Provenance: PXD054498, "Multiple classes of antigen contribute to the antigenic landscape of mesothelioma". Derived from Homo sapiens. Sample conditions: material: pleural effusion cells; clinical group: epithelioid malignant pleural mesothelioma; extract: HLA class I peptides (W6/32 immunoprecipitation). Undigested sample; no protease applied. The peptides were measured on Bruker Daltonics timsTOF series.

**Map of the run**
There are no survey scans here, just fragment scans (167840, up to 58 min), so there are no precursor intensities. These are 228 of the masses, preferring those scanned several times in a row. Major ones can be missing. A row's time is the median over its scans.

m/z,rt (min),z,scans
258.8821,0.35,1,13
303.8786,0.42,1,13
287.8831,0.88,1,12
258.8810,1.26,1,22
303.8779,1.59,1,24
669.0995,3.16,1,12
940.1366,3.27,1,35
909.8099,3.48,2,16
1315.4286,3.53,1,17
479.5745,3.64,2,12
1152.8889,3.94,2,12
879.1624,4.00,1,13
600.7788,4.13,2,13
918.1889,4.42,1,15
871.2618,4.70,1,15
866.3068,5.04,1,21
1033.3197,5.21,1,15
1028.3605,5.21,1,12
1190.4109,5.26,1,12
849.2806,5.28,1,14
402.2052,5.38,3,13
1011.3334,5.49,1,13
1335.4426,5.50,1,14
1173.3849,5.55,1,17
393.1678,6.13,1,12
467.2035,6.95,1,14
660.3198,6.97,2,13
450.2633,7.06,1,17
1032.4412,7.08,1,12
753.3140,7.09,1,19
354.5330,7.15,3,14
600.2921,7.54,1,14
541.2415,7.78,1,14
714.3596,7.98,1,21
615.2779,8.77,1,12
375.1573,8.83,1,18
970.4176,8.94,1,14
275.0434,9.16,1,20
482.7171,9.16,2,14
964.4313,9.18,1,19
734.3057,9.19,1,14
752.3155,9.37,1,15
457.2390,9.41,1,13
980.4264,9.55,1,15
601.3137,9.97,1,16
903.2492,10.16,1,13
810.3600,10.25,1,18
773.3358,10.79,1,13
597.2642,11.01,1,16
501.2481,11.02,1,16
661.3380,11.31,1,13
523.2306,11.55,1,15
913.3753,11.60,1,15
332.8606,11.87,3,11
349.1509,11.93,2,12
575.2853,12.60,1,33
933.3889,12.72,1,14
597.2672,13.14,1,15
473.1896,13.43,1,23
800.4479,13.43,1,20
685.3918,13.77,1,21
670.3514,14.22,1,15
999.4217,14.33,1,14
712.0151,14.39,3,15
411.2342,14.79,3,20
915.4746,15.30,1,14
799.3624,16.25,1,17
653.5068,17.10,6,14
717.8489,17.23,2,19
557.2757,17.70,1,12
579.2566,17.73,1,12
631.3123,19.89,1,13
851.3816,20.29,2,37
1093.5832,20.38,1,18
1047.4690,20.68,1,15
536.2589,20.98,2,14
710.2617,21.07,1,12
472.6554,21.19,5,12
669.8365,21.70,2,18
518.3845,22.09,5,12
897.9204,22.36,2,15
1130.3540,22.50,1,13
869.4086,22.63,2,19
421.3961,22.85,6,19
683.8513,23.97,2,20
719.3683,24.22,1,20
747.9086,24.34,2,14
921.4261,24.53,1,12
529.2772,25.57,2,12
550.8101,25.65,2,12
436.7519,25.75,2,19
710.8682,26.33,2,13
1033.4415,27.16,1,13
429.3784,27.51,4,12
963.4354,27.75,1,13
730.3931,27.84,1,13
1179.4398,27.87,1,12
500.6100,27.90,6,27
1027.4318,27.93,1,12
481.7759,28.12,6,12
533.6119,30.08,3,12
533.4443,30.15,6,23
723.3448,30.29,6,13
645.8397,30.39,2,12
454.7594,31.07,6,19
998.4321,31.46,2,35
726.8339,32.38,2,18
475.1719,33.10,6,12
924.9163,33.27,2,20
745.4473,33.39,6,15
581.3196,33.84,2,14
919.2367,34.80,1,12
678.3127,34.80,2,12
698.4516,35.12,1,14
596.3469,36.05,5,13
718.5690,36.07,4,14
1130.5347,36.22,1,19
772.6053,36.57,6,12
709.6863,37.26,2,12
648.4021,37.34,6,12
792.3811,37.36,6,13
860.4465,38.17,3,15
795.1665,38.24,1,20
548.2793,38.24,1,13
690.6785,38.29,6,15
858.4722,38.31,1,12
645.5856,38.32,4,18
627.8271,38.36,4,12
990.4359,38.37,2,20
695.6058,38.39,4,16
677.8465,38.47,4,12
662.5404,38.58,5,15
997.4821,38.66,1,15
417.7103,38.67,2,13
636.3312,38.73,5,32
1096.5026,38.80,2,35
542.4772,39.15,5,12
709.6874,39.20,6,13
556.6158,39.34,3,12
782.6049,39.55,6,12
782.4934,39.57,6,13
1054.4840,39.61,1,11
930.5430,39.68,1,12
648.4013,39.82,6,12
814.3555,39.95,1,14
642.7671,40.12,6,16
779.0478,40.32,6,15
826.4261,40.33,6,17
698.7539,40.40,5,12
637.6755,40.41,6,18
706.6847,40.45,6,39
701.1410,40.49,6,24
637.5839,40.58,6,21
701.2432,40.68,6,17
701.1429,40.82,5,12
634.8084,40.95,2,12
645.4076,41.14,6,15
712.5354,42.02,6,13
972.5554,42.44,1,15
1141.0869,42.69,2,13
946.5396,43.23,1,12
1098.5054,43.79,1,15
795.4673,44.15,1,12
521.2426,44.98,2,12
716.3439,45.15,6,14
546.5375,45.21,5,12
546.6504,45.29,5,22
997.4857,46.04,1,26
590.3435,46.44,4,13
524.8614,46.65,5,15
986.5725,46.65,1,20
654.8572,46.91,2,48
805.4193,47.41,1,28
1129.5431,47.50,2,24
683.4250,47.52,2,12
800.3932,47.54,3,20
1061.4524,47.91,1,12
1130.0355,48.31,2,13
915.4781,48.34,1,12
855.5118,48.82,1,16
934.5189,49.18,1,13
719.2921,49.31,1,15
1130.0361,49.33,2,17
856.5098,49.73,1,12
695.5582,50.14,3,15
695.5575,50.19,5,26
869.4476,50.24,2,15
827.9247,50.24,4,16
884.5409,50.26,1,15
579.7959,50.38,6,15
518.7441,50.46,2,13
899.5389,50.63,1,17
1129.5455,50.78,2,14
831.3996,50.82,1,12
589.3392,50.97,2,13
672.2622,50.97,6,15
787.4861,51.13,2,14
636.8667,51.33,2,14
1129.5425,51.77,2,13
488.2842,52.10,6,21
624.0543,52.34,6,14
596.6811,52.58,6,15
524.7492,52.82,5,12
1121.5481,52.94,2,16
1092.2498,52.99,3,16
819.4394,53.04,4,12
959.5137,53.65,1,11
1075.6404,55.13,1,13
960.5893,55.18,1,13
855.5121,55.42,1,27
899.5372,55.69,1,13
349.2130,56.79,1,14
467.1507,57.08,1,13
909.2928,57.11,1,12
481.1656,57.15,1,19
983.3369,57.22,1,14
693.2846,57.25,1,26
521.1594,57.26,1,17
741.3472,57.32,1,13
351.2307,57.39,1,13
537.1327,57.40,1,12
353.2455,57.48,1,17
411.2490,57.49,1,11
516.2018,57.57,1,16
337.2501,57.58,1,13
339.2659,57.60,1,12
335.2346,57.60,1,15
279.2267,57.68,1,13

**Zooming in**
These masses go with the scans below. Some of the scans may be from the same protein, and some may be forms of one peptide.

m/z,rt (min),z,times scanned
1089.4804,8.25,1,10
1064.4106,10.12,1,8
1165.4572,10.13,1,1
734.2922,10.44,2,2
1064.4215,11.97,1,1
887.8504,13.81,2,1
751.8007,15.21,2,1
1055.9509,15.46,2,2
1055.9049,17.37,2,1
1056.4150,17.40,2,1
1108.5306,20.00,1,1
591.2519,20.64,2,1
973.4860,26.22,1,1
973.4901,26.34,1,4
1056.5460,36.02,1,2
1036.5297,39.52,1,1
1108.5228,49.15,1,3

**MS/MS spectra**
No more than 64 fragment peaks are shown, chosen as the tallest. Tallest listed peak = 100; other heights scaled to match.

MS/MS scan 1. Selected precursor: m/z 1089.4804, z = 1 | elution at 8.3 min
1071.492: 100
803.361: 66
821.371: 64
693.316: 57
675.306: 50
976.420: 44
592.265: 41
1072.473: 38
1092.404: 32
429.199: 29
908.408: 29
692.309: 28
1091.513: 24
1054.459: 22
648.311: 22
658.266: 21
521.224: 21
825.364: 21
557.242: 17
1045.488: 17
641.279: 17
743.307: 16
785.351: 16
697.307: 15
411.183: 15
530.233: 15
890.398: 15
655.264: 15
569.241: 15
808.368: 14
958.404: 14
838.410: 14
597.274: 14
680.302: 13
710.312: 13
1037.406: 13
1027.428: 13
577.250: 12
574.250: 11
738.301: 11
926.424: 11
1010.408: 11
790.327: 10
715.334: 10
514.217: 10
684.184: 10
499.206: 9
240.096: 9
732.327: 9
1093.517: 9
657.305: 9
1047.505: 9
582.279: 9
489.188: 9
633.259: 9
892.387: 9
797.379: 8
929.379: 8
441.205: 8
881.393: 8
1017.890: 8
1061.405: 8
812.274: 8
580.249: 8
Proposed peptide: YTQQATQSY - 99%
From: RNA-binding protein FUS (FUS, P35637)
Peak assignments:
int. TQQA 429.199
b(4)+ 521.224
y(5)+ 569.241
b(5)-H2O+ 574.250
b(5)+ 592.265
b(6)-H2O+ 675.306
y(6)-NH3+ 680.302
b(6)+ 693.316
y(6)+ 697.307
b(7)-H2O+ 803.361
b(7)+ 821.371
y(7)+ 825.364
b(8)-H2O+ 890.398
b(8)+ 908.408
y(8)+ 926.424
precursor-H2O+ 1071.492
precursor-NH3+ 1072.473

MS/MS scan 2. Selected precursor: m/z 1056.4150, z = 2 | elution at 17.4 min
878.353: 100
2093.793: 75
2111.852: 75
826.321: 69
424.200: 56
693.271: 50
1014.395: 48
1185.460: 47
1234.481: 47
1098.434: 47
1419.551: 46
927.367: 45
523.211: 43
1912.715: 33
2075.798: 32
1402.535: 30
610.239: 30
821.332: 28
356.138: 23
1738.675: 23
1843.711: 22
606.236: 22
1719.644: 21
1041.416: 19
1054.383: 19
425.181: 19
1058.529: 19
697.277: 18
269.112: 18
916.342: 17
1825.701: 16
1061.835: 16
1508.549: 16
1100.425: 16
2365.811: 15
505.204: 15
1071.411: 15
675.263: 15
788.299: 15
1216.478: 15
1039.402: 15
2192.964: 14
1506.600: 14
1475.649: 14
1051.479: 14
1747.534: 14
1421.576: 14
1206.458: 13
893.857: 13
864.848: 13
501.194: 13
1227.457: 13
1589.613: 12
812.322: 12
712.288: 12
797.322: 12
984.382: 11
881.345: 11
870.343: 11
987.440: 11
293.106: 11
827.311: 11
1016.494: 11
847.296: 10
Proposed peptide: SGYSQSTDTSGYGQSSYSSY - 99%
From: RNA-binding protein FUS (FUS, P35637)
Peak assignments:
y(2)+ 269.112
y(3)+ 356.138
y(4)-H2O+ 501.194
b(5)-H2O+ 505.204
b(5)+ 523.211
y(5)+ 606.236
b(6)+ 610.239
y(6)-H2O+ 675.263
y(6)+ 693.271
y(7)+ 821.332
b(8)+ 826.321
b(8)+ 13C 827.311
y(8)+ 878.353
b(9)+ 927.367
b(10)+ 1014.395
y(9)+ 1041.416
b(11)-NH3+ 1054.383
b(11)+ 1071.411
y(10)+ 1098.434
y(11)+ 1185.460
b(12)-H2O+ 1216.478
b(12)+ 1234.481
b(14)-NH3+ 1402.535
b(14)+ 1419.551
b(15)+ 1506.600
y(15)+ 1589.613
b(17)-H2O+ 1738.675
b(18)-H2O+ 1825.701
b(18)+ 1843.711
b(19)-H2O+ 1912.715

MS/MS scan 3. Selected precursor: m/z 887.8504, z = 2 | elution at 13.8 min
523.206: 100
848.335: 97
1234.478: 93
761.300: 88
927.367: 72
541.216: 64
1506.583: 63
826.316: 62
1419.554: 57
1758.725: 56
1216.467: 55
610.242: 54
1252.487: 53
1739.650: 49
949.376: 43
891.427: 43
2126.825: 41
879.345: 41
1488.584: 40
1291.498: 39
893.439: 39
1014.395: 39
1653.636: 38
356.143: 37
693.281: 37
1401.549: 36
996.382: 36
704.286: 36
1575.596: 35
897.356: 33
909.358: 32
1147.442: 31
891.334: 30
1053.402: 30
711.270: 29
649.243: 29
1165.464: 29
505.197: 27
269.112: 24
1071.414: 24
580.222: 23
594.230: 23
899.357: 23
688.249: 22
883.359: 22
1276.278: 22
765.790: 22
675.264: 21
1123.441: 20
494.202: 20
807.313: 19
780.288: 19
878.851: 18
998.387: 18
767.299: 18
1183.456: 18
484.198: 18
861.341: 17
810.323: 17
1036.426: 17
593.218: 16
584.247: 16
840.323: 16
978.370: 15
Relative to scan 2, this peptide measures about 337.13 Da lighter. Recurring here: scan 2's b(9)+, b(10)+, b(11)+, b(12)+, b(14)+, b(15)+, y(2)+ and y(3)+. Shifted by that mass: scan 2's y(7)+ to 484.198 (y(4)+ here), y(8)+ to 541.216 (y(5)+ here), y(9)+ to 704.286 (y(6)+ here), y(10)+ to 761.300 (y(7)+ here), y(11)+ to 848.335 (y(8)+ here).
Proposed peptide: SGYSQSTDTSGYGQSSY - 99%
From: RNA-binding protein FUS (FUS, P35637)
Peak assignments:
y(2)+ 269.112
y(3)+ 356.143
y(4)+ 484.198
b(5)-H2O+ 505.197
b(5)+ 523.206
y(5)+ 541.216
b(6)-NH3+ 593.218
b(6)+ 610.242
b(7)-H2O+ 693.281
y(6)+ 704.286
y(7)+ 761.300
b(8)+ 826.316
y(8)+ 848.335
precursor-H2O++ 878.851
precursor-NH3++ 879.345
a(9)+ 899.357
b(9)-H2O+ 909.358
b(9)+ 927.367
y(9)+ 949.376
b(10)-H2O+ 996.382
b(10)+ 1014.395
b(11)-H2O+ 1053.402
b(11)+ 1071.414
y(11)-H2O+ 1147.442
y(11)+ 1165.464
b(12)-H2O+ 1216.467
b(12)+ 1234.478
y(12)+ 1252.487
b(13)+ 1291.498
b(14)-H2O+ 1401.549
b(14)+ 1419.554
b(15)-H2O+ 1488.584
b(15)+ 1506.583
b(16)-H2O+ 1575.596

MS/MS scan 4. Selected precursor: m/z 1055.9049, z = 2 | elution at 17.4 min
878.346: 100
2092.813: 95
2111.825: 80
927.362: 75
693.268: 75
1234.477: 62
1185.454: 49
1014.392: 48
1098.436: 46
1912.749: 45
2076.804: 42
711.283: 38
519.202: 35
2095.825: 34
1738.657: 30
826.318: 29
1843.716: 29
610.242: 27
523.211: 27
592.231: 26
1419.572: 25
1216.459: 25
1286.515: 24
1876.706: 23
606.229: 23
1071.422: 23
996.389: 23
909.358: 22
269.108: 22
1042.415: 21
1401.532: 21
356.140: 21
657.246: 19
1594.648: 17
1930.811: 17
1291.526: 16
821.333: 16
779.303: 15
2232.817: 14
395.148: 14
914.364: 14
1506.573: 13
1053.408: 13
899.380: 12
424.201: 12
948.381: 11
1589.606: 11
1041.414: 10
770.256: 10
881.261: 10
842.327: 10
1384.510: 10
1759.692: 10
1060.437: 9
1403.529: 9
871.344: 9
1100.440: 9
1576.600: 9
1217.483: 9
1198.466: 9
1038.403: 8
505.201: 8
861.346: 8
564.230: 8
Against scan 2, the neutral mass is about 1.02 Da lighter. Recurring here: scan 2's b(8)+, b(9)+, b(10)+, b(11)+, b(12)+, b(14)+, b(15)+ and b(18)+.
Proposed peptide: SGYSQSTDTSGYGQSSYSSY-[Amidated] - 90%
From: RNA-binding protein FUS (FUS, P35637)
Peak assignments:
b(4)+ 395.148
b(5)-H2O+ 505.201
b(5)+ 523.211
b(6)-H2O+ 592.231
b(6)+ 610.242
b(7)-H2O+ 693.268
b(7)+ 711.283
b(8)+ 826.318
a(9)+ 899.380
b(9)-H2O+ 909.358
b(9)+ 927.362
b(10)-H2O+ 996.389
b(10)+ 1014.392
b(11)-H2O+ 1053.408
b(11)+ 1071.422
b(12)-H2O+ 1216.459
b(12)-NH3+ 1217.483
b(12)+ 1234.477
b(13)+ 1291.526
b(14)-H2O+ 1401.532
b(14)+ 1419.572
b(15)+ 1506.573
b(16)-NH3+ 1576.600
b(17)-H2O+ 1738.657
b(18)+ 1843.716
b(19)-H2O+ 1912.749

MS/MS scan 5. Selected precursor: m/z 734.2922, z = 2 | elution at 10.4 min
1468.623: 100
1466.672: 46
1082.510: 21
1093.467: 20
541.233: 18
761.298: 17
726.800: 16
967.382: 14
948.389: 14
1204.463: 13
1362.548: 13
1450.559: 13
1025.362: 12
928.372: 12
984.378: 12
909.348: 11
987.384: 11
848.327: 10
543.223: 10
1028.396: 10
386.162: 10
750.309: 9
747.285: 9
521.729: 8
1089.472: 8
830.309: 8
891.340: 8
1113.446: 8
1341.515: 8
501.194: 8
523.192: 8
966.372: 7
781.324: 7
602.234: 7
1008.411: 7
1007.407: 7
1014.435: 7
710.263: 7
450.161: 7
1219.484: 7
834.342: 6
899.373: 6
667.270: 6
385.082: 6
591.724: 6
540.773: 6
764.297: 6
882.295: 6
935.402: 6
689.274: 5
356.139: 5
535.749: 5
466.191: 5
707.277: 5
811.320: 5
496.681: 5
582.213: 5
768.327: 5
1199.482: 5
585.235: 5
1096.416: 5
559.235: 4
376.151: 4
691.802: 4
Compared with scan 3, this peptide measures about 307.12 Da lighter. Recurring here: scan 3's y(3)+, y(7)+ and y(8)+. Shifted by that mass: that scan's b(10)+ to 707.277 (b(7)+ here), b(11)+ to 764.297 (b(8)+ here), b(13)+ to 984.378 (b(10)+ here), b(15)+ to 1199.482 (b(12)+ here).
Proposed peptide: SQSTDTSGYGQSSY - 99%
From: RNA-binding protein FUS (FUS, P35637)
Peak assignments:
y(3)+ 356.139
b(4)-H2O+ 386.162
y(4)-H2O+ 466.191
b(5)-H2O+ 501.194
y(5)+ 541.233
b(6)-H2O+ 602.234
b(7)-H2O+ 689.274
b(7)+ 707.277
b(8)-NH3+ 747.285
y(7)+ 761.298
b(8)+ 764.297
y(8)-H2O+ 830.309
y(8)+ 848.327
b(9)-H2O+ 909.348
b(10)-H2O+ 966.372
b(10)+ 984.378
b(12)+ 1199.482
y(13)-H2O+ 1362.548

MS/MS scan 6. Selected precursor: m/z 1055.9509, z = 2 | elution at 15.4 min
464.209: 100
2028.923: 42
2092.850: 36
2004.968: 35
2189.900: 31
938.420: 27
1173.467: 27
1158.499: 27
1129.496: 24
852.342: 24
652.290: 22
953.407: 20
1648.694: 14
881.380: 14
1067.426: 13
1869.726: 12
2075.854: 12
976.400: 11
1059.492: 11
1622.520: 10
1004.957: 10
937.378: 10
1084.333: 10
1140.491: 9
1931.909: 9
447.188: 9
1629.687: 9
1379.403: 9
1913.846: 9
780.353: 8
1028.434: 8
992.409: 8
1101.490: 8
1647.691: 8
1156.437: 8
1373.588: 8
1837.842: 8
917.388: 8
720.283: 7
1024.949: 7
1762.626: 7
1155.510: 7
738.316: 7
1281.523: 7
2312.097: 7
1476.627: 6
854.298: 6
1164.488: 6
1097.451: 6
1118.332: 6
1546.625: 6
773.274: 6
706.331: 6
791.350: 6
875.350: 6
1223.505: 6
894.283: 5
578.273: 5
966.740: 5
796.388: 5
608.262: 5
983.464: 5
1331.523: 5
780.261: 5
Proposed peptide: SSYGQSQNTGYGTQSTPQGY - 99%
From: RNA-binding protein FUS (FUS, P35637)
Peak assignments:
y(4)-NH3+ 447.188
y(4)+ 464.209
y(6)+ 652.290
b(7)-H2O+ 720.283
b(7)+ 738.316
y(7)+ 780.353
b(8)+ 852.342
y(8)+ 881.380
y(9)+ 938.420
b(9)+ 953.407
b(10)-H2O+ 992.409
y(10)+ 1101.490
y(11)-H2O+ 1140.491
b(11)-NH3+ 1156.437
y(11)+ 1158.499
b(11)+ 1173.467
b(13)+ 1331.523
y(13)+ 1373.588
b(15)+ 1546.625
b(16)-H2O+ 1629.687
b(16)+ 1647.691
b(16)+ 13C 1648.694

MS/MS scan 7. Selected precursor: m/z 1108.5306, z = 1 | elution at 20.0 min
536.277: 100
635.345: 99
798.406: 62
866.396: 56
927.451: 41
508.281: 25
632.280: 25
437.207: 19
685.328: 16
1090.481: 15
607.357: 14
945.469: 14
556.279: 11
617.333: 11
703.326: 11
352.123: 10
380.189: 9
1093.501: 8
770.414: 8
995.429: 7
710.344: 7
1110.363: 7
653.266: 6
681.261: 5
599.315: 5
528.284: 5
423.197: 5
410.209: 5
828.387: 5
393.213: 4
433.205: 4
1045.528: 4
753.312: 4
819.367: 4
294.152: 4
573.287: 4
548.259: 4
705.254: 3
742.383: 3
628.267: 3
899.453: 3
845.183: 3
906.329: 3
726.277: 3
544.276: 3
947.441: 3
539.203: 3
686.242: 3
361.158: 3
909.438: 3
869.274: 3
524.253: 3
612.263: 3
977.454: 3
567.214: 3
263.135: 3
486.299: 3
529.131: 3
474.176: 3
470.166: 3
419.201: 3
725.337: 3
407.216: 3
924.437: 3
Proposed peptide: LEHGVVYEY - 99%
From: Phosphatidylinositol 3,4,5-trisphosphate-dependent Rac exchanger 1 protein (PREX1, Q8TCU6)
Peak assignments:
int. VY 263.135
int. HGV 294.152
b(3)+ 380.189
b(4)-H2O+ 419.201
int. EHGV 423.197
b(4)+ 437.207
a(5)+ 508.281
b(5)+ 536.277
a(6)+ 607.357
b(6)-H2O+ 617.333
b(6)+ 635.345
a(7)+ 770.414
b(7)+ 798.406
y(7)+ 866.396
a(8)+ 899.453
b(8)-H2O+ 909.438
b(8)+ 927.451
y(8)+ 995.429

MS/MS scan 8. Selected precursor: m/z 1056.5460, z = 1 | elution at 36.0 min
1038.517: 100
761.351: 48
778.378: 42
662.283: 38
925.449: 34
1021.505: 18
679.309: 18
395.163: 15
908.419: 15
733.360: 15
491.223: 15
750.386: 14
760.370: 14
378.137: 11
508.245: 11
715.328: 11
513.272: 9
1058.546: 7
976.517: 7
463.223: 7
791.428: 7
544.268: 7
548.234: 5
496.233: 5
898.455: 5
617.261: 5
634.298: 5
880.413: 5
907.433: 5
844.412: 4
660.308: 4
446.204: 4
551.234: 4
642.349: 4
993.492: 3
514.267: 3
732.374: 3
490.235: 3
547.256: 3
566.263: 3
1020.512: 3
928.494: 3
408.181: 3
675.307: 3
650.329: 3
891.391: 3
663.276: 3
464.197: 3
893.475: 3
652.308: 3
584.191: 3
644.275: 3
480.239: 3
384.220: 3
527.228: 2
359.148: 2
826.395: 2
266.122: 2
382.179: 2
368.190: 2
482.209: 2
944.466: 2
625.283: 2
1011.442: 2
Proposed peptide: QHELGNVFL - 99%
From: Phosphatidylinositol 3,4,5-trisphosphate-dependent Rac exchanger 1 protein (PREX1, Q8TCU6)
Peak assignments:
b(2)+ 266.122
int. LGNV 384.220
b(3)+ 395.163
b(4)-H2O+ 490.235
b(4)-NH3+ 491.223
b(4)+ 508.245
b(5)-H2O+ 547.256
b(5)-NH3+ 548.234
b(6)-NH3+ 662.283
b(6)-NH3+ 13C 663.276
b(6)+ 679.309
a(7)+ 750.386
b(7)-H2O+ 760.370
b(7)-NH3+ 761.351
b(7)+ 778.378
y(7)+ 791.428
b(8)-H2O+ 907.433
b(8)-NH3+ 908.419
b(8)+ 925.449
y(8)+ 928.494
precursor-H2O+ 1038.517

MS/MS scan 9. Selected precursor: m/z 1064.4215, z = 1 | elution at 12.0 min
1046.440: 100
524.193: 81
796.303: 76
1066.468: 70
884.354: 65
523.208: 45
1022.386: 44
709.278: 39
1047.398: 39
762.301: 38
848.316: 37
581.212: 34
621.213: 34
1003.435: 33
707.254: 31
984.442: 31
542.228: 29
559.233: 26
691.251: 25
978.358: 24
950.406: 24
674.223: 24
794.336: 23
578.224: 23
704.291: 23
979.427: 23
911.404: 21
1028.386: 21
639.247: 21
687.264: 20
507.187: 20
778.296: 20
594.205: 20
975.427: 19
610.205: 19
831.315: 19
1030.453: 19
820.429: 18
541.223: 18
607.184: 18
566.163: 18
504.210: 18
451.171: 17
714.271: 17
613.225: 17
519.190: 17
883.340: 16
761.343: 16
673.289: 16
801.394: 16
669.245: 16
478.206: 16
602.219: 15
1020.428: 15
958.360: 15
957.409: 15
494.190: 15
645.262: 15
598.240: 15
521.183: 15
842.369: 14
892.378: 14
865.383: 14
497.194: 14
Compared with scan 5, the neutral mass is about 403.16 Da lighter. The peaks in common include that scan's y(5)+ and y(8)+. Shifted by that mass: scan 5's b(10)+ to 581.212 (b(6)+ here).
Proposed peptide: DTSGYGQSSY - 90%
From: RNA-binding protein FUS (FUS, P35637)
Peak assignments:
y(5)-H2O+ 523.208
b(5)+ 524.193
y(5)+ 541.223
b(6)+ 581.212
y(6)-NH3+ 687.264
b(7)-H2O+ 691.251
y(6)+ 704.291
b(7)+ 709.278
b(8)-H2O+ 778.296
b(8)+ 796.303
y(8)-NH3+ 831.315
y(8)+ 848.316
b(9)+ 883.340
precursor-NH3+ 1047.398

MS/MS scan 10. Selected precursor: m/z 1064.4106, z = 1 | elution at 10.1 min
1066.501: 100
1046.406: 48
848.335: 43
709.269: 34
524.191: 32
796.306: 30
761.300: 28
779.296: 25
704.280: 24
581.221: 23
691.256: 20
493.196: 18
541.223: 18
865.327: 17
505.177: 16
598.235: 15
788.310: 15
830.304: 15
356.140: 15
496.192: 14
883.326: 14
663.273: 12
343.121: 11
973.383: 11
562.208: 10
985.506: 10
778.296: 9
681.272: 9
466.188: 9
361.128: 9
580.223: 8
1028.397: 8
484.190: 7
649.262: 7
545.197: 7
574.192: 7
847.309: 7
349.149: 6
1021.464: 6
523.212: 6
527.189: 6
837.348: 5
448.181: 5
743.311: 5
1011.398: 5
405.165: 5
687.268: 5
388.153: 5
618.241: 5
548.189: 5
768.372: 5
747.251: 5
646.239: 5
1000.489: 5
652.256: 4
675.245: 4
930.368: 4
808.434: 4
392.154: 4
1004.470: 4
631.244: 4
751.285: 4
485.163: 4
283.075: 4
The same precursor as scan 9, but 2 min earlier. The peaks in common include that scan's b(5)+, b(6)+, b(7)+, b(8)+, b(9)+, y(5)+, y(6)+ and y(8)+.
Proposed peptide: DTSGYGQSSY - 99%
From: RNA-binding protein FUS (FUS, P35637)
Peak assignments:
int. YGQ 349.149
y(3)+ 356.140
b(4)+ 361.128
y(4)-H2O+ 466.188
y(4)+ 484.190
a(5)+ 496.192
y(5)-H2O+ 523.212
b(5)+ 524.191
y(5)+ 541.223
b(6)+ 581.221
a(7)+ 681.272
y(6)-NH3+ 687.268
b(7)-H2O+ 691.256
y(6)+ 704.280
b(7)+ 709.269
y(7)-H2O+ 743.311
y(7)+ 761.300
b(8)-H2O+ 778.296
b(8)-NH3+ 779.296
b(8)+ 796.306
y(8)-H2O+ 830.304
y(8)+ 848.335
b(9)-H2O+ 865.327
b(9)+ 883.326
precursor-H2O+ 1046.406

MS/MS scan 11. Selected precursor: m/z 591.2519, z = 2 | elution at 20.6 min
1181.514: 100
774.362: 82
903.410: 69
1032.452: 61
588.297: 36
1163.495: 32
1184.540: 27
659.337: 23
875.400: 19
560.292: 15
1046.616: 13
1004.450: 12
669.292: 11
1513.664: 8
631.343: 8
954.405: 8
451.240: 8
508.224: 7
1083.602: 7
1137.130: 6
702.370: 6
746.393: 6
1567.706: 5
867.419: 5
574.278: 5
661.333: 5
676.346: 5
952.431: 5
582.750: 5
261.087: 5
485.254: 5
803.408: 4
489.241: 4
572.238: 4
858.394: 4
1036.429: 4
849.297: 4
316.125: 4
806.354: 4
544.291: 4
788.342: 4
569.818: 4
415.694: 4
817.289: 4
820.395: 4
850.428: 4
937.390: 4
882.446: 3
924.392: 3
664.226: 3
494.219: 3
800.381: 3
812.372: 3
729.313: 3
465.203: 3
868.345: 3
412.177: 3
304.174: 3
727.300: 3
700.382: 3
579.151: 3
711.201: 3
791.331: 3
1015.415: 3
Proposed peptide: FRFHADEEM - 99%
From: Phosphatidylinositol 3,4,5-trisphosphate-dependent Rac exchanger 1 protein (PREX1, Q8TCU6)
Peak assignments:
y(2)-H2O+ 261.087
b(2)+ 304.174
b(3)+ 451.240
b(8)-NH3++ 508.224
precursor-NH3++ 582.750
b(4)+ 588.297
a(5)+ 631.343
b(5)+ 659.337
b(6)+ 774.362
a(7)+ 875.400
b(7)+ 903.410
a(8)+ 1004.450
b(8)-NH3+ 1015.415
b(8)+ 1032.452

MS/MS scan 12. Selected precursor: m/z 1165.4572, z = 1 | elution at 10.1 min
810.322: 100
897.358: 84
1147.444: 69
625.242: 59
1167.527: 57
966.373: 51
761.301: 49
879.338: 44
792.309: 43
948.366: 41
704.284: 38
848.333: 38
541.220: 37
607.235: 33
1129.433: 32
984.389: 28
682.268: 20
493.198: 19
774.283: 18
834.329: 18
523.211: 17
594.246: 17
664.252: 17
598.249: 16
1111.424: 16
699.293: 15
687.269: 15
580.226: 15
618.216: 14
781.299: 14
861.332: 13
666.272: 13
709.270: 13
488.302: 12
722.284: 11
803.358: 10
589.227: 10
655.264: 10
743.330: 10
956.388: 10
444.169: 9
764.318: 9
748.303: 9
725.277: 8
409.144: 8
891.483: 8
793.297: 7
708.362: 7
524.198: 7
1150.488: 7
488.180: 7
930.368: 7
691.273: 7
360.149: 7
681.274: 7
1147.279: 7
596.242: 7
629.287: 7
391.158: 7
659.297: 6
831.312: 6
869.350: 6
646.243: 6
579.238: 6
Relative to scan 9, this peptide measures about 101.04 Da heavier. Recurring here: scan 9's y(5)+, y(6)+ and y(8)+. Shifted by that mass: that scan's b(5)+ to 625.242 (b(6)+ here), b(7)+ to 810.322 (b(8)+ here), b(8)+ to 897.358 (b(9)+ here), b(9)+ to 984.389 (b(10)+ here).
Proposed peptide: TDTSGYGQSSY - 99%
From: RNA-binding protein FUS (FUS, P35637)
Peak assignments:
int. GQSS 360.149
b(5)-H2O+ 444.169
y(5)-H2O+ 523.211
y(5)-NH3+ 524.198
y(5)+ 541.220
b(6)-H2O+ 607.235
b(6)+ 625.242
b(7)-H2O+ 664.252
b(7)+ 682.268
y(6)-NH3+ 687.269
y(6)+ 704.284
y(7)+ 761.301
b(8)-H2O+ 792.309
b(8)-NH3+ 793.297
b(8)+ 810.322
y(8)-NH3+ 831.312
y(8)+ 848.333
a(9)+ 869.350
b(9)-H2O+ 879.338
b(9)+ 897.358
a(10)+ 956.388
b(10)-H2O+ 966.373
b(10)+ 984.389
precursor-H2O+ 1147.444

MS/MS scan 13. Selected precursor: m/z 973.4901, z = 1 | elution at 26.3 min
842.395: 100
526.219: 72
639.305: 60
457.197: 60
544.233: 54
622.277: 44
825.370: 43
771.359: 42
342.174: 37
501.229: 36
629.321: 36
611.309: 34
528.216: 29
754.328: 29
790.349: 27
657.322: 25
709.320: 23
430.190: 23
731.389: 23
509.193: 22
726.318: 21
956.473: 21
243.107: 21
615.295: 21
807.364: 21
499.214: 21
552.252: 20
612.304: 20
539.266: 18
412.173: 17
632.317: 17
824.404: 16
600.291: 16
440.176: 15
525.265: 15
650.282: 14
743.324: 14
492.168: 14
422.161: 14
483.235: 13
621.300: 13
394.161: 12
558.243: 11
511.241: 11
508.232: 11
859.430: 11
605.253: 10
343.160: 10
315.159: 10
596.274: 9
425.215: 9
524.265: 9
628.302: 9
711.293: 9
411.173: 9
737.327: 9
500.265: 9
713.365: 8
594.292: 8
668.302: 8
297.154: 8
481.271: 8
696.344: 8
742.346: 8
Proposed peptide: NQVDSINAL - 99%
From: Phosphatidylinositol 3,4,5-trisphosphate-dependent Rac exchanger 1 protein (PREX1, Q8TCU6)
Peak assignments:
b(2)+ 243.107
int. SIN-H2O 297.154
int. SIN 315.159
b(3)+ 342.174
int. QVD 343.160
int. QVDS 430.190
b(4)-NH3+ 440.176
b(4)+ 457.197
y(5)-NH3+ 500.265
b(5)-H2O+ 526.219
b(5)+ 544.233
y(6)-NH3+ 615.295
a(6)+ 629.321
y(6)+ 632.317
b(6)-H2O+ 639.305
b(6)+ 657.322
y(7)+ 731.389
b(7)-NH3+ 754.328
b(7)+ 771.359
b(8)-NH3+ 825.370
b(8)+ 842.395
precursor-NH3+ 956.473

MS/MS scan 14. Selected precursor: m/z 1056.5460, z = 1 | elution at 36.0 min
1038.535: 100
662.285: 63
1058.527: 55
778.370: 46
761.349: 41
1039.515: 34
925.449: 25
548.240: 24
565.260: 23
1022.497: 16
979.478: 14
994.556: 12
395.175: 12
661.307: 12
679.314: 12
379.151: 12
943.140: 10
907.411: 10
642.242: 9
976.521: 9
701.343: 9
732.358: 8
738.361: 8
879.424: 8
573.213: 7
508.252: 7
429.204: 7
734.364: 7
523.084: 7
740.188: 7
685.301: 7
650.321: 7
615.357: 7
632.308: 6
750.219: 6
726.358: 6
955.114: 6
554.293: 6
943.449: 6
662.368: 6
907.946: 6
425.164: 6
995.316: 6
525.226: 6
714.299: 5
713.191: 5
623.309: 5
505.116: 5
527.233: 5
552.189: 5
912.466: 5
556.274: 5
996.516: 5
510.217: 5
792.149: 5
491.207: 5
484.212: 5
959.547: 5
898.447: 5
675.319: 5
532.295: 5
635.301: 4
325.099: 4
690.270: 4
Same precursor as scan 8 and at about the same time. Shared peaks include scan 8's b(4)+, b(6)+, b(7)+ and b(8)+.
Proposed peptide: QHELGNVFL - 99%
From: Phosphatidylinositol 3,4,5-trisphosphate-dependent Rac exchanger 1 protein (PREX1, Q8TCU6)
Peak assignments:
b(3)+ 395.175
b(4)-NH3+ 491.207
b(4)+ 508.252
y(5)-NH3+ 532.295
b(5)-NH3+ 548.240
b(5)+ 565.260
b(6)-H2O+ 661.307
b(6)-NH3+ 662.285
y(6)+ 662.368
b(6)+ 679.314
b(7)-NH3+ 761.349
b(7)+ 778.370
b(8)-H2O+ 907.411
b(8)+ 925.449
precursor-H2O+ 1038.535
precursor-NH3+ 1039.515

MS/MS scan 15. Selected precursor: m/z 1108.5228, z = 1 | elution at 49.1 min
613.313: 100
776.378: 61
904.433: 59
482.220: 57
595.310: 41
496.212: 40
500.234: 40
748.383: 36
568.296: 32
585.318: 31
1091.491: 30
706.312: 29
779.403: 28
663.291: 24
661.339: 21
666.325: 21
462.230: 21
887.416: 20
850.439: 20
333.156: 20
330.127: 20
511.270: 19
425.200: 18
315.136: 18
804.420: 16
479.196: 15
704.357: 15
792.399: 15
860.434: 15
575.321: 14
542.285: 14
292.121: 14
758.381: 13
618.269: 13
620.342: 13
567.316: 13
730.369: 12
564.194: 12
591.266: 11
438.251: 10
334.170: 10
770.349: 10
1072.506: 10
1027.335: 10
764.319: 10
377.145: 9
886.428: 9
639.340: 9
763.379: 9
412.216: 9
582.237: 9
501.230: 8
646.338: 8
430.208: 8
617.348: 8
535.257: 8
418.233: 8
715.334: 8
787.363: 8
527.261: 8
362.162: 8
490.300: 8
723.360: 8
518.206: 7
Proposed peptide: EEALGLYQW - 99%
From: Phosphatidylinositol 3,4,5-trisphosphate-dependent Rac exchanger 1 protein (PREX1, Q8TCU6)
Peak assignments:
b(3)+ 330.127
y(2)+ 333.156
int. GLY 334.170
b(4)-H2O+ 425.200
int. GLYQ 462.230
b(5)-H2O+ 482.220
y(3)+ 496.212
b(5)+ 500.234
b(5)+ 13C 501.230
a(6)+ 585.318
b(6)-H2O+ 595.310
b(6)+ 613.313
y(5)+ 666.325
a(7)+ 748.383
b(7)+ 776.378
y(6)+ 779.403
y(7)+ 850.439
b(8)-H2O+ 886.428
b(8)-NH3+ 887.416
b(8)+ 904.433
precursor-NH3+ 1091.491

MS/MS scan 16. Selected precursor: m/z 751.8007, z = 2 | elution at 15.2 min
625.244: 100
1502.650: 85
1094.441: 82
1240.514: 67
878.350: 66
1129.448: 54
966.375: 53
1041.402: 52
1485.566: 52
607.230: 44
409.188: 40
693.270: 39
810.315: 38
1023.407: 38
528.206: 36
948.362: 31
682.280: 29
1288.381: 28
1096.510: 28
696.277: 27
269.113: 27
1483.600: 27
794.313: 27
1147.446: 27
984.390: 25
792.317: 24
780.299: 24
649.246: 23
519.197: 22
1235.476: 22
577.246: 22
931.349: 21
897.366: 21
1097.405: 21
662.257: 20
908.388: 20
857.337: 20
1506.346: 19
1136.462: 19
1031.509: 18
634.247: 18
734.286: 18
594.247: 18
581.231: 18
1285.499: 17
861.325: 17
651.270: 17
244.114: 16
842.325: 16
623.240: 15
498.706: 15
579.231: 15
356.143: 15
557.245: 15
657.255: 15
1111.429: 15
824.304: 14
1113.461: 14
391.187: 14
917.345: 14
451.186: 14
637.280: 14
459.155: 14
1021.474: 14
Against scan 12, the neutral mass is about 337.14 Da heavier. The peaks in common include scan 12's b(6)+, b(8)+, b(9)+ and b(10)+. Shifted by that mass: that scan's y(5)+ to 878.350 (y(8)+ here), y(6)+ to 1041.402 (y(9)+ here).
Proposed peptide: TDTSGYGQSSYSSY - 99%
From: RNA-binding protein FUS (FUS, P35637)
Peak assignments:
y(2)+ 269.113
y(3)+ 356.143
y(4)+ 519.197
b(6)-H2O+ 607.230
b(6)+ 625.244
y(6)+ 693.270
b(8)-H2O+ 792.317
b(8)+ 810.315
y(8)-NH3+ 861.325
y(8)+ 878.350
b(9)+ 897.366
b(10)-H2O+ 966.375
b(10)+ 984.390
y(9)-H2O+ 1023.407
y(9)+ 1041.402
b(11)-H2O+ 1129.448
b(11)+ 1147.446

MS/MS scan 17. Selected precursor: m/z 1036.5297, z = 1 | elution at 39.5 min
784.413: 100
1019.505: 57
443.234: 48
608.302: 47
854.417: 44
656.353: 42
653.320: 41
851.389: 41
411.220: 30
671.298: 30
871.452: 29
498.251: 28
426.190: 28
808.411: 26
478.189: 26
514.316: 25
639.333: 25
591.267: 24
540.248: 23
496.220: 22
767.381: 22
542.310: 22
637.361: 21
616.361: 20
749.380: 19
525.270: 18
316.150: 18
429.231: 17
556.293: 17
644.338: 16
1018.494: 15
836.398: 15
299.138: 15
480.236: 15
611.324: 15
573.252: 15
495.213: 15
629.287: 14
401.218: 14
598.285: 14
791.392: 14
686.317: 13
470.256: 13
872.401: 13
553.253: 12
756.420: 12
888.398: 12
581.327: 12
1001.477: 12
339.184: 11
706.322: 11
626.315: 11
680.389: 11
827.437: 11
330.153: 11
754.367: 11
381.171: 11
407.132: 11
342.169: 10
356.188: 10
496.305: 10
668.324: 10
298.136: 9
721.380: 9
Proposed peptide: VESILNQSF - 99%
From: Phosphatidylinositol 3,4,5-trisphosphate-dependent Rac exchanger 1 protein (PREX1, Q8TCU6)
Peak assignments:
b(3)+ 316.150
int. LNQ 356.188
y(3)+ 381.171
b(4)-H2O+ 411.220
b(4)+ 429.231
y(4)-NH3+ 478.189
y(4)+ 495.213
a(5)+ 514.316
b(5)+ 542.310
y(5)-NH3+ 591.267
y(5)+ 608.302
b(6)-NH3+ 639.333
b(6)+ 656.353
y(6)+ 721.380
a(7)+ 756.420
b(7)-NH3+ 767.381
b(7)+ 784.413
y(7)-NH3+ 791.392
y(7)+ 808.411
b(8)-NH3+ 854.417
b(8)+ 871.452
precursor-H2O+ 1018.494
precursor-NH3+ 1019.505

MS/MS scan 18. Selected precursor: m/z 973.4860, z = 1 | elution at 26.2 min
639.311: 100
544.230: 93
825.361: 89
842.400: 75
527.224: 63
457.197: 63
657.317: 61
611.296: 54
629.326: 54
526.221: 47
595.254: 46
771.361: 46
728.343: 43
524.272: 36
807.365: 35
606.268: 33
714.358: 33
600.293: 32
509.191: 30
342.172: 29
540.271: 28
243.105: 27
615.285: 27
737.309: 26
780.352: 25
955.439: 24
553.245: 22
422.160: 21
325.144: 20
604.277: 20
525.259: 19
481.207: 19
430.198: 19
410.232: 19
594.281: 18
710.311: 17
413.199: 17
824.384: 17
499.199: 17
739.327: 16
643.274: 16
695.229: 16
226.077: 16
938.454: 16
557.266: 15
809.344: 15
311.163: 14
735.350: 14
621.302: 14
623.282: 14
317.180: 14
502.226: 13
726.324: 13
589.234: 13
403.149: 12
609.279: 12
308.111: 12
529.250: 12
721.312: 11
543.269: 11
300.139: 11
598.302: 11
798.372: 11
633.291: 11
The same precursor as scan 13 and at about the same time. Recurring here: that scan's b(2)+, b(3)+, b(4)+, b(5)+, b(6)+, b(7)+ and b(8)+.
Proposed peptide: NQVDSINAL - 99%
From: Phosphatidylinositol 3,4,5-trisphosphate-dependent Rac exchanger 1 protein (PREX1, Q8TCU6)
Peak assignments:
b(2)+ 243.105
y(3)+ 317.180
b(3)+ 342.172
b(4)+ 457.197
b(5)-H2O+ 526.221
b(5)-NH3+ 527.224
b(5)+ 544.230
y(6)-NH3+ 615.285
a(6)+ 629.326
b(6)-H2O+ 639.311
b(6)+ 657.317
y(7)-NH3+ 714.358
b(7)+ 771.361
b(8)-H2O+ 824.384
b(8)-NH3+ 825.361
b(8)+ 842.400
precursor-H2O+ 955.439

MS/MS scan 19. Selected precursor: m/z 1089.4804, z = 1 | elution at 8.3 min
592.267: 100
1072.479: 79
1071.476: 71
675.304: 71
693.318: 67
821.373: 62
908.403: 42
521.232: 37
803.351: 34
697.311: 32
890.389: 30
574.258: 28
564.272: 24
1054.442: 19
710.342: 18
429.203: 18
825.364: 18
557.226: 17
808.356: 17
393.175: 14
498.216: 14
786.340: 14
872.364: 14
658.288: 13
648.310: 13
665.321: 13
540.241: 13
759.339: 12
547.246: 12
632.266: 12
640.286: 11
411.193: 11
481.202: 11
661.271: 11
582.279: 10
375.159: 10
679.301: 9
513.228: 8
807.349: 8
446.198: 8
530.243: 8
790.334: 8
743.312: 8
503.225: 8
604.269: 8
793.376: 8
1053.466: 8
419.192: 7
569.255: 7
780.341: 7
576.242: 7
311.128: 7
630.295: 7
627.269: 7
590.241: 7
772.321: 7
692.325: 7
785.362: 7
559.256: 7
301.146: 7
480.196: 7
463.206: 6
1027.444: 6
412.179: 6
Same precursor as scan 1 and at about the same time. Shared peaks include that scan's b(4)+, b(5)+, b(6)+, b(7)+, b(8)+, y(5)+, y(6)+ and y(7)+.
Proposed peptide: YTQQATQSY - 99%
From: RNA-binding protein FUS (FUS, P35637)
Peak assignments:
int. QAT 301.146
b(3)+ 393.175
int. TQQA 429.203
y(4)+ 498.216
b(4)-H2O+ 503.225
b(4)+ 521.232
a(5)+ 564.272
y(5)+ 569.255
b(5)-H2O+ 574.258
b(5)+ 592.267
a(6)+ 665.321
b(6)-H2O+ 675.304
y(6)-H2O+ 679.301
b(6)+ 693.318
y(6)+ 697.311
a(7)+ 793.376
y(7)-H2O+ 807.349
b(7)+ 821.373
y(7)+ 825.364
b(8)-H2O+ 890.389
b(8)+ 908.403
precursor-H2O+ 1071.476
precursor-H2O+ 13C 1072.479

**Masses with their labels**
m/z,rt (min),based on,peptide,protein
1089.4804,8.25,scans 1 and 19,YTQQATQSY,FUS
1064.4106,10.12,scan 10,DTSGYGQSSY,FUS
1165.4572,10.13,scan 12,TDTSGYGQSSY,FUS
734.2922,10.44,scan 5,SQSTDTSGYGQSSY,FUS
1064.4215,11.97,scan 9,DTSGYGQSSY,FUS
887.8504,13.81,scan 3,SGYSQSTDTSGYGQSSY,FUS
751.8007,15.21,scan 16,TDTSGYGQSSYSSY,FUS
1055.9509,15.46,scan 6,SSYGQSQNTGYGTQSTPQGY,FUS
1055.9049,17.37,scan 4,SGYSQSTDTSGYGQSSYSSY-[Amidated],FUS
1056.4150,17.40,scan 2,SGYSQSTDTSGYGQSSYSSY,FUS
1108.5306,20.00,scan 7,LEHGVVYEY,PREX1
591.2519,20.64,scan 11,FRFHADEEM,PREX1
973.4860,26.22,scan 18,NQVDSINAL,PREX1
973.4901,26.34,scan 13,NQVDSINAL,PREX1
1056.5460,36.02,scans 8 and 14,QHELGNVFL,PREX1
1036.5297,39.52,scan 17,VESILNQSF,PREX1
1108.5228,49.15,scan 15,EEALGLYQW,PREX1

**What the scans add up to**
- Scans 1, 2, 3, 4, 5, 6, 9, 10, 12, 16 and 19: 8 peptides of RNA-binding protein FUS (FUS, P35637). These scans cover residues 6-14 and 39-75 of its 526 residues.
- Scans 7, 8, 11, 13, 14, 15, 17 and 18: 6 peptides of Phosphatidylinositol 3,4,5-trisphosphate-dependent Rac exchanger 1 protein (PREX1, Q8TCU6). These scans cover residues 128-136, 593-601, 684-692, 779-787, 851-859 and 1227-1235 of its 1659 residues.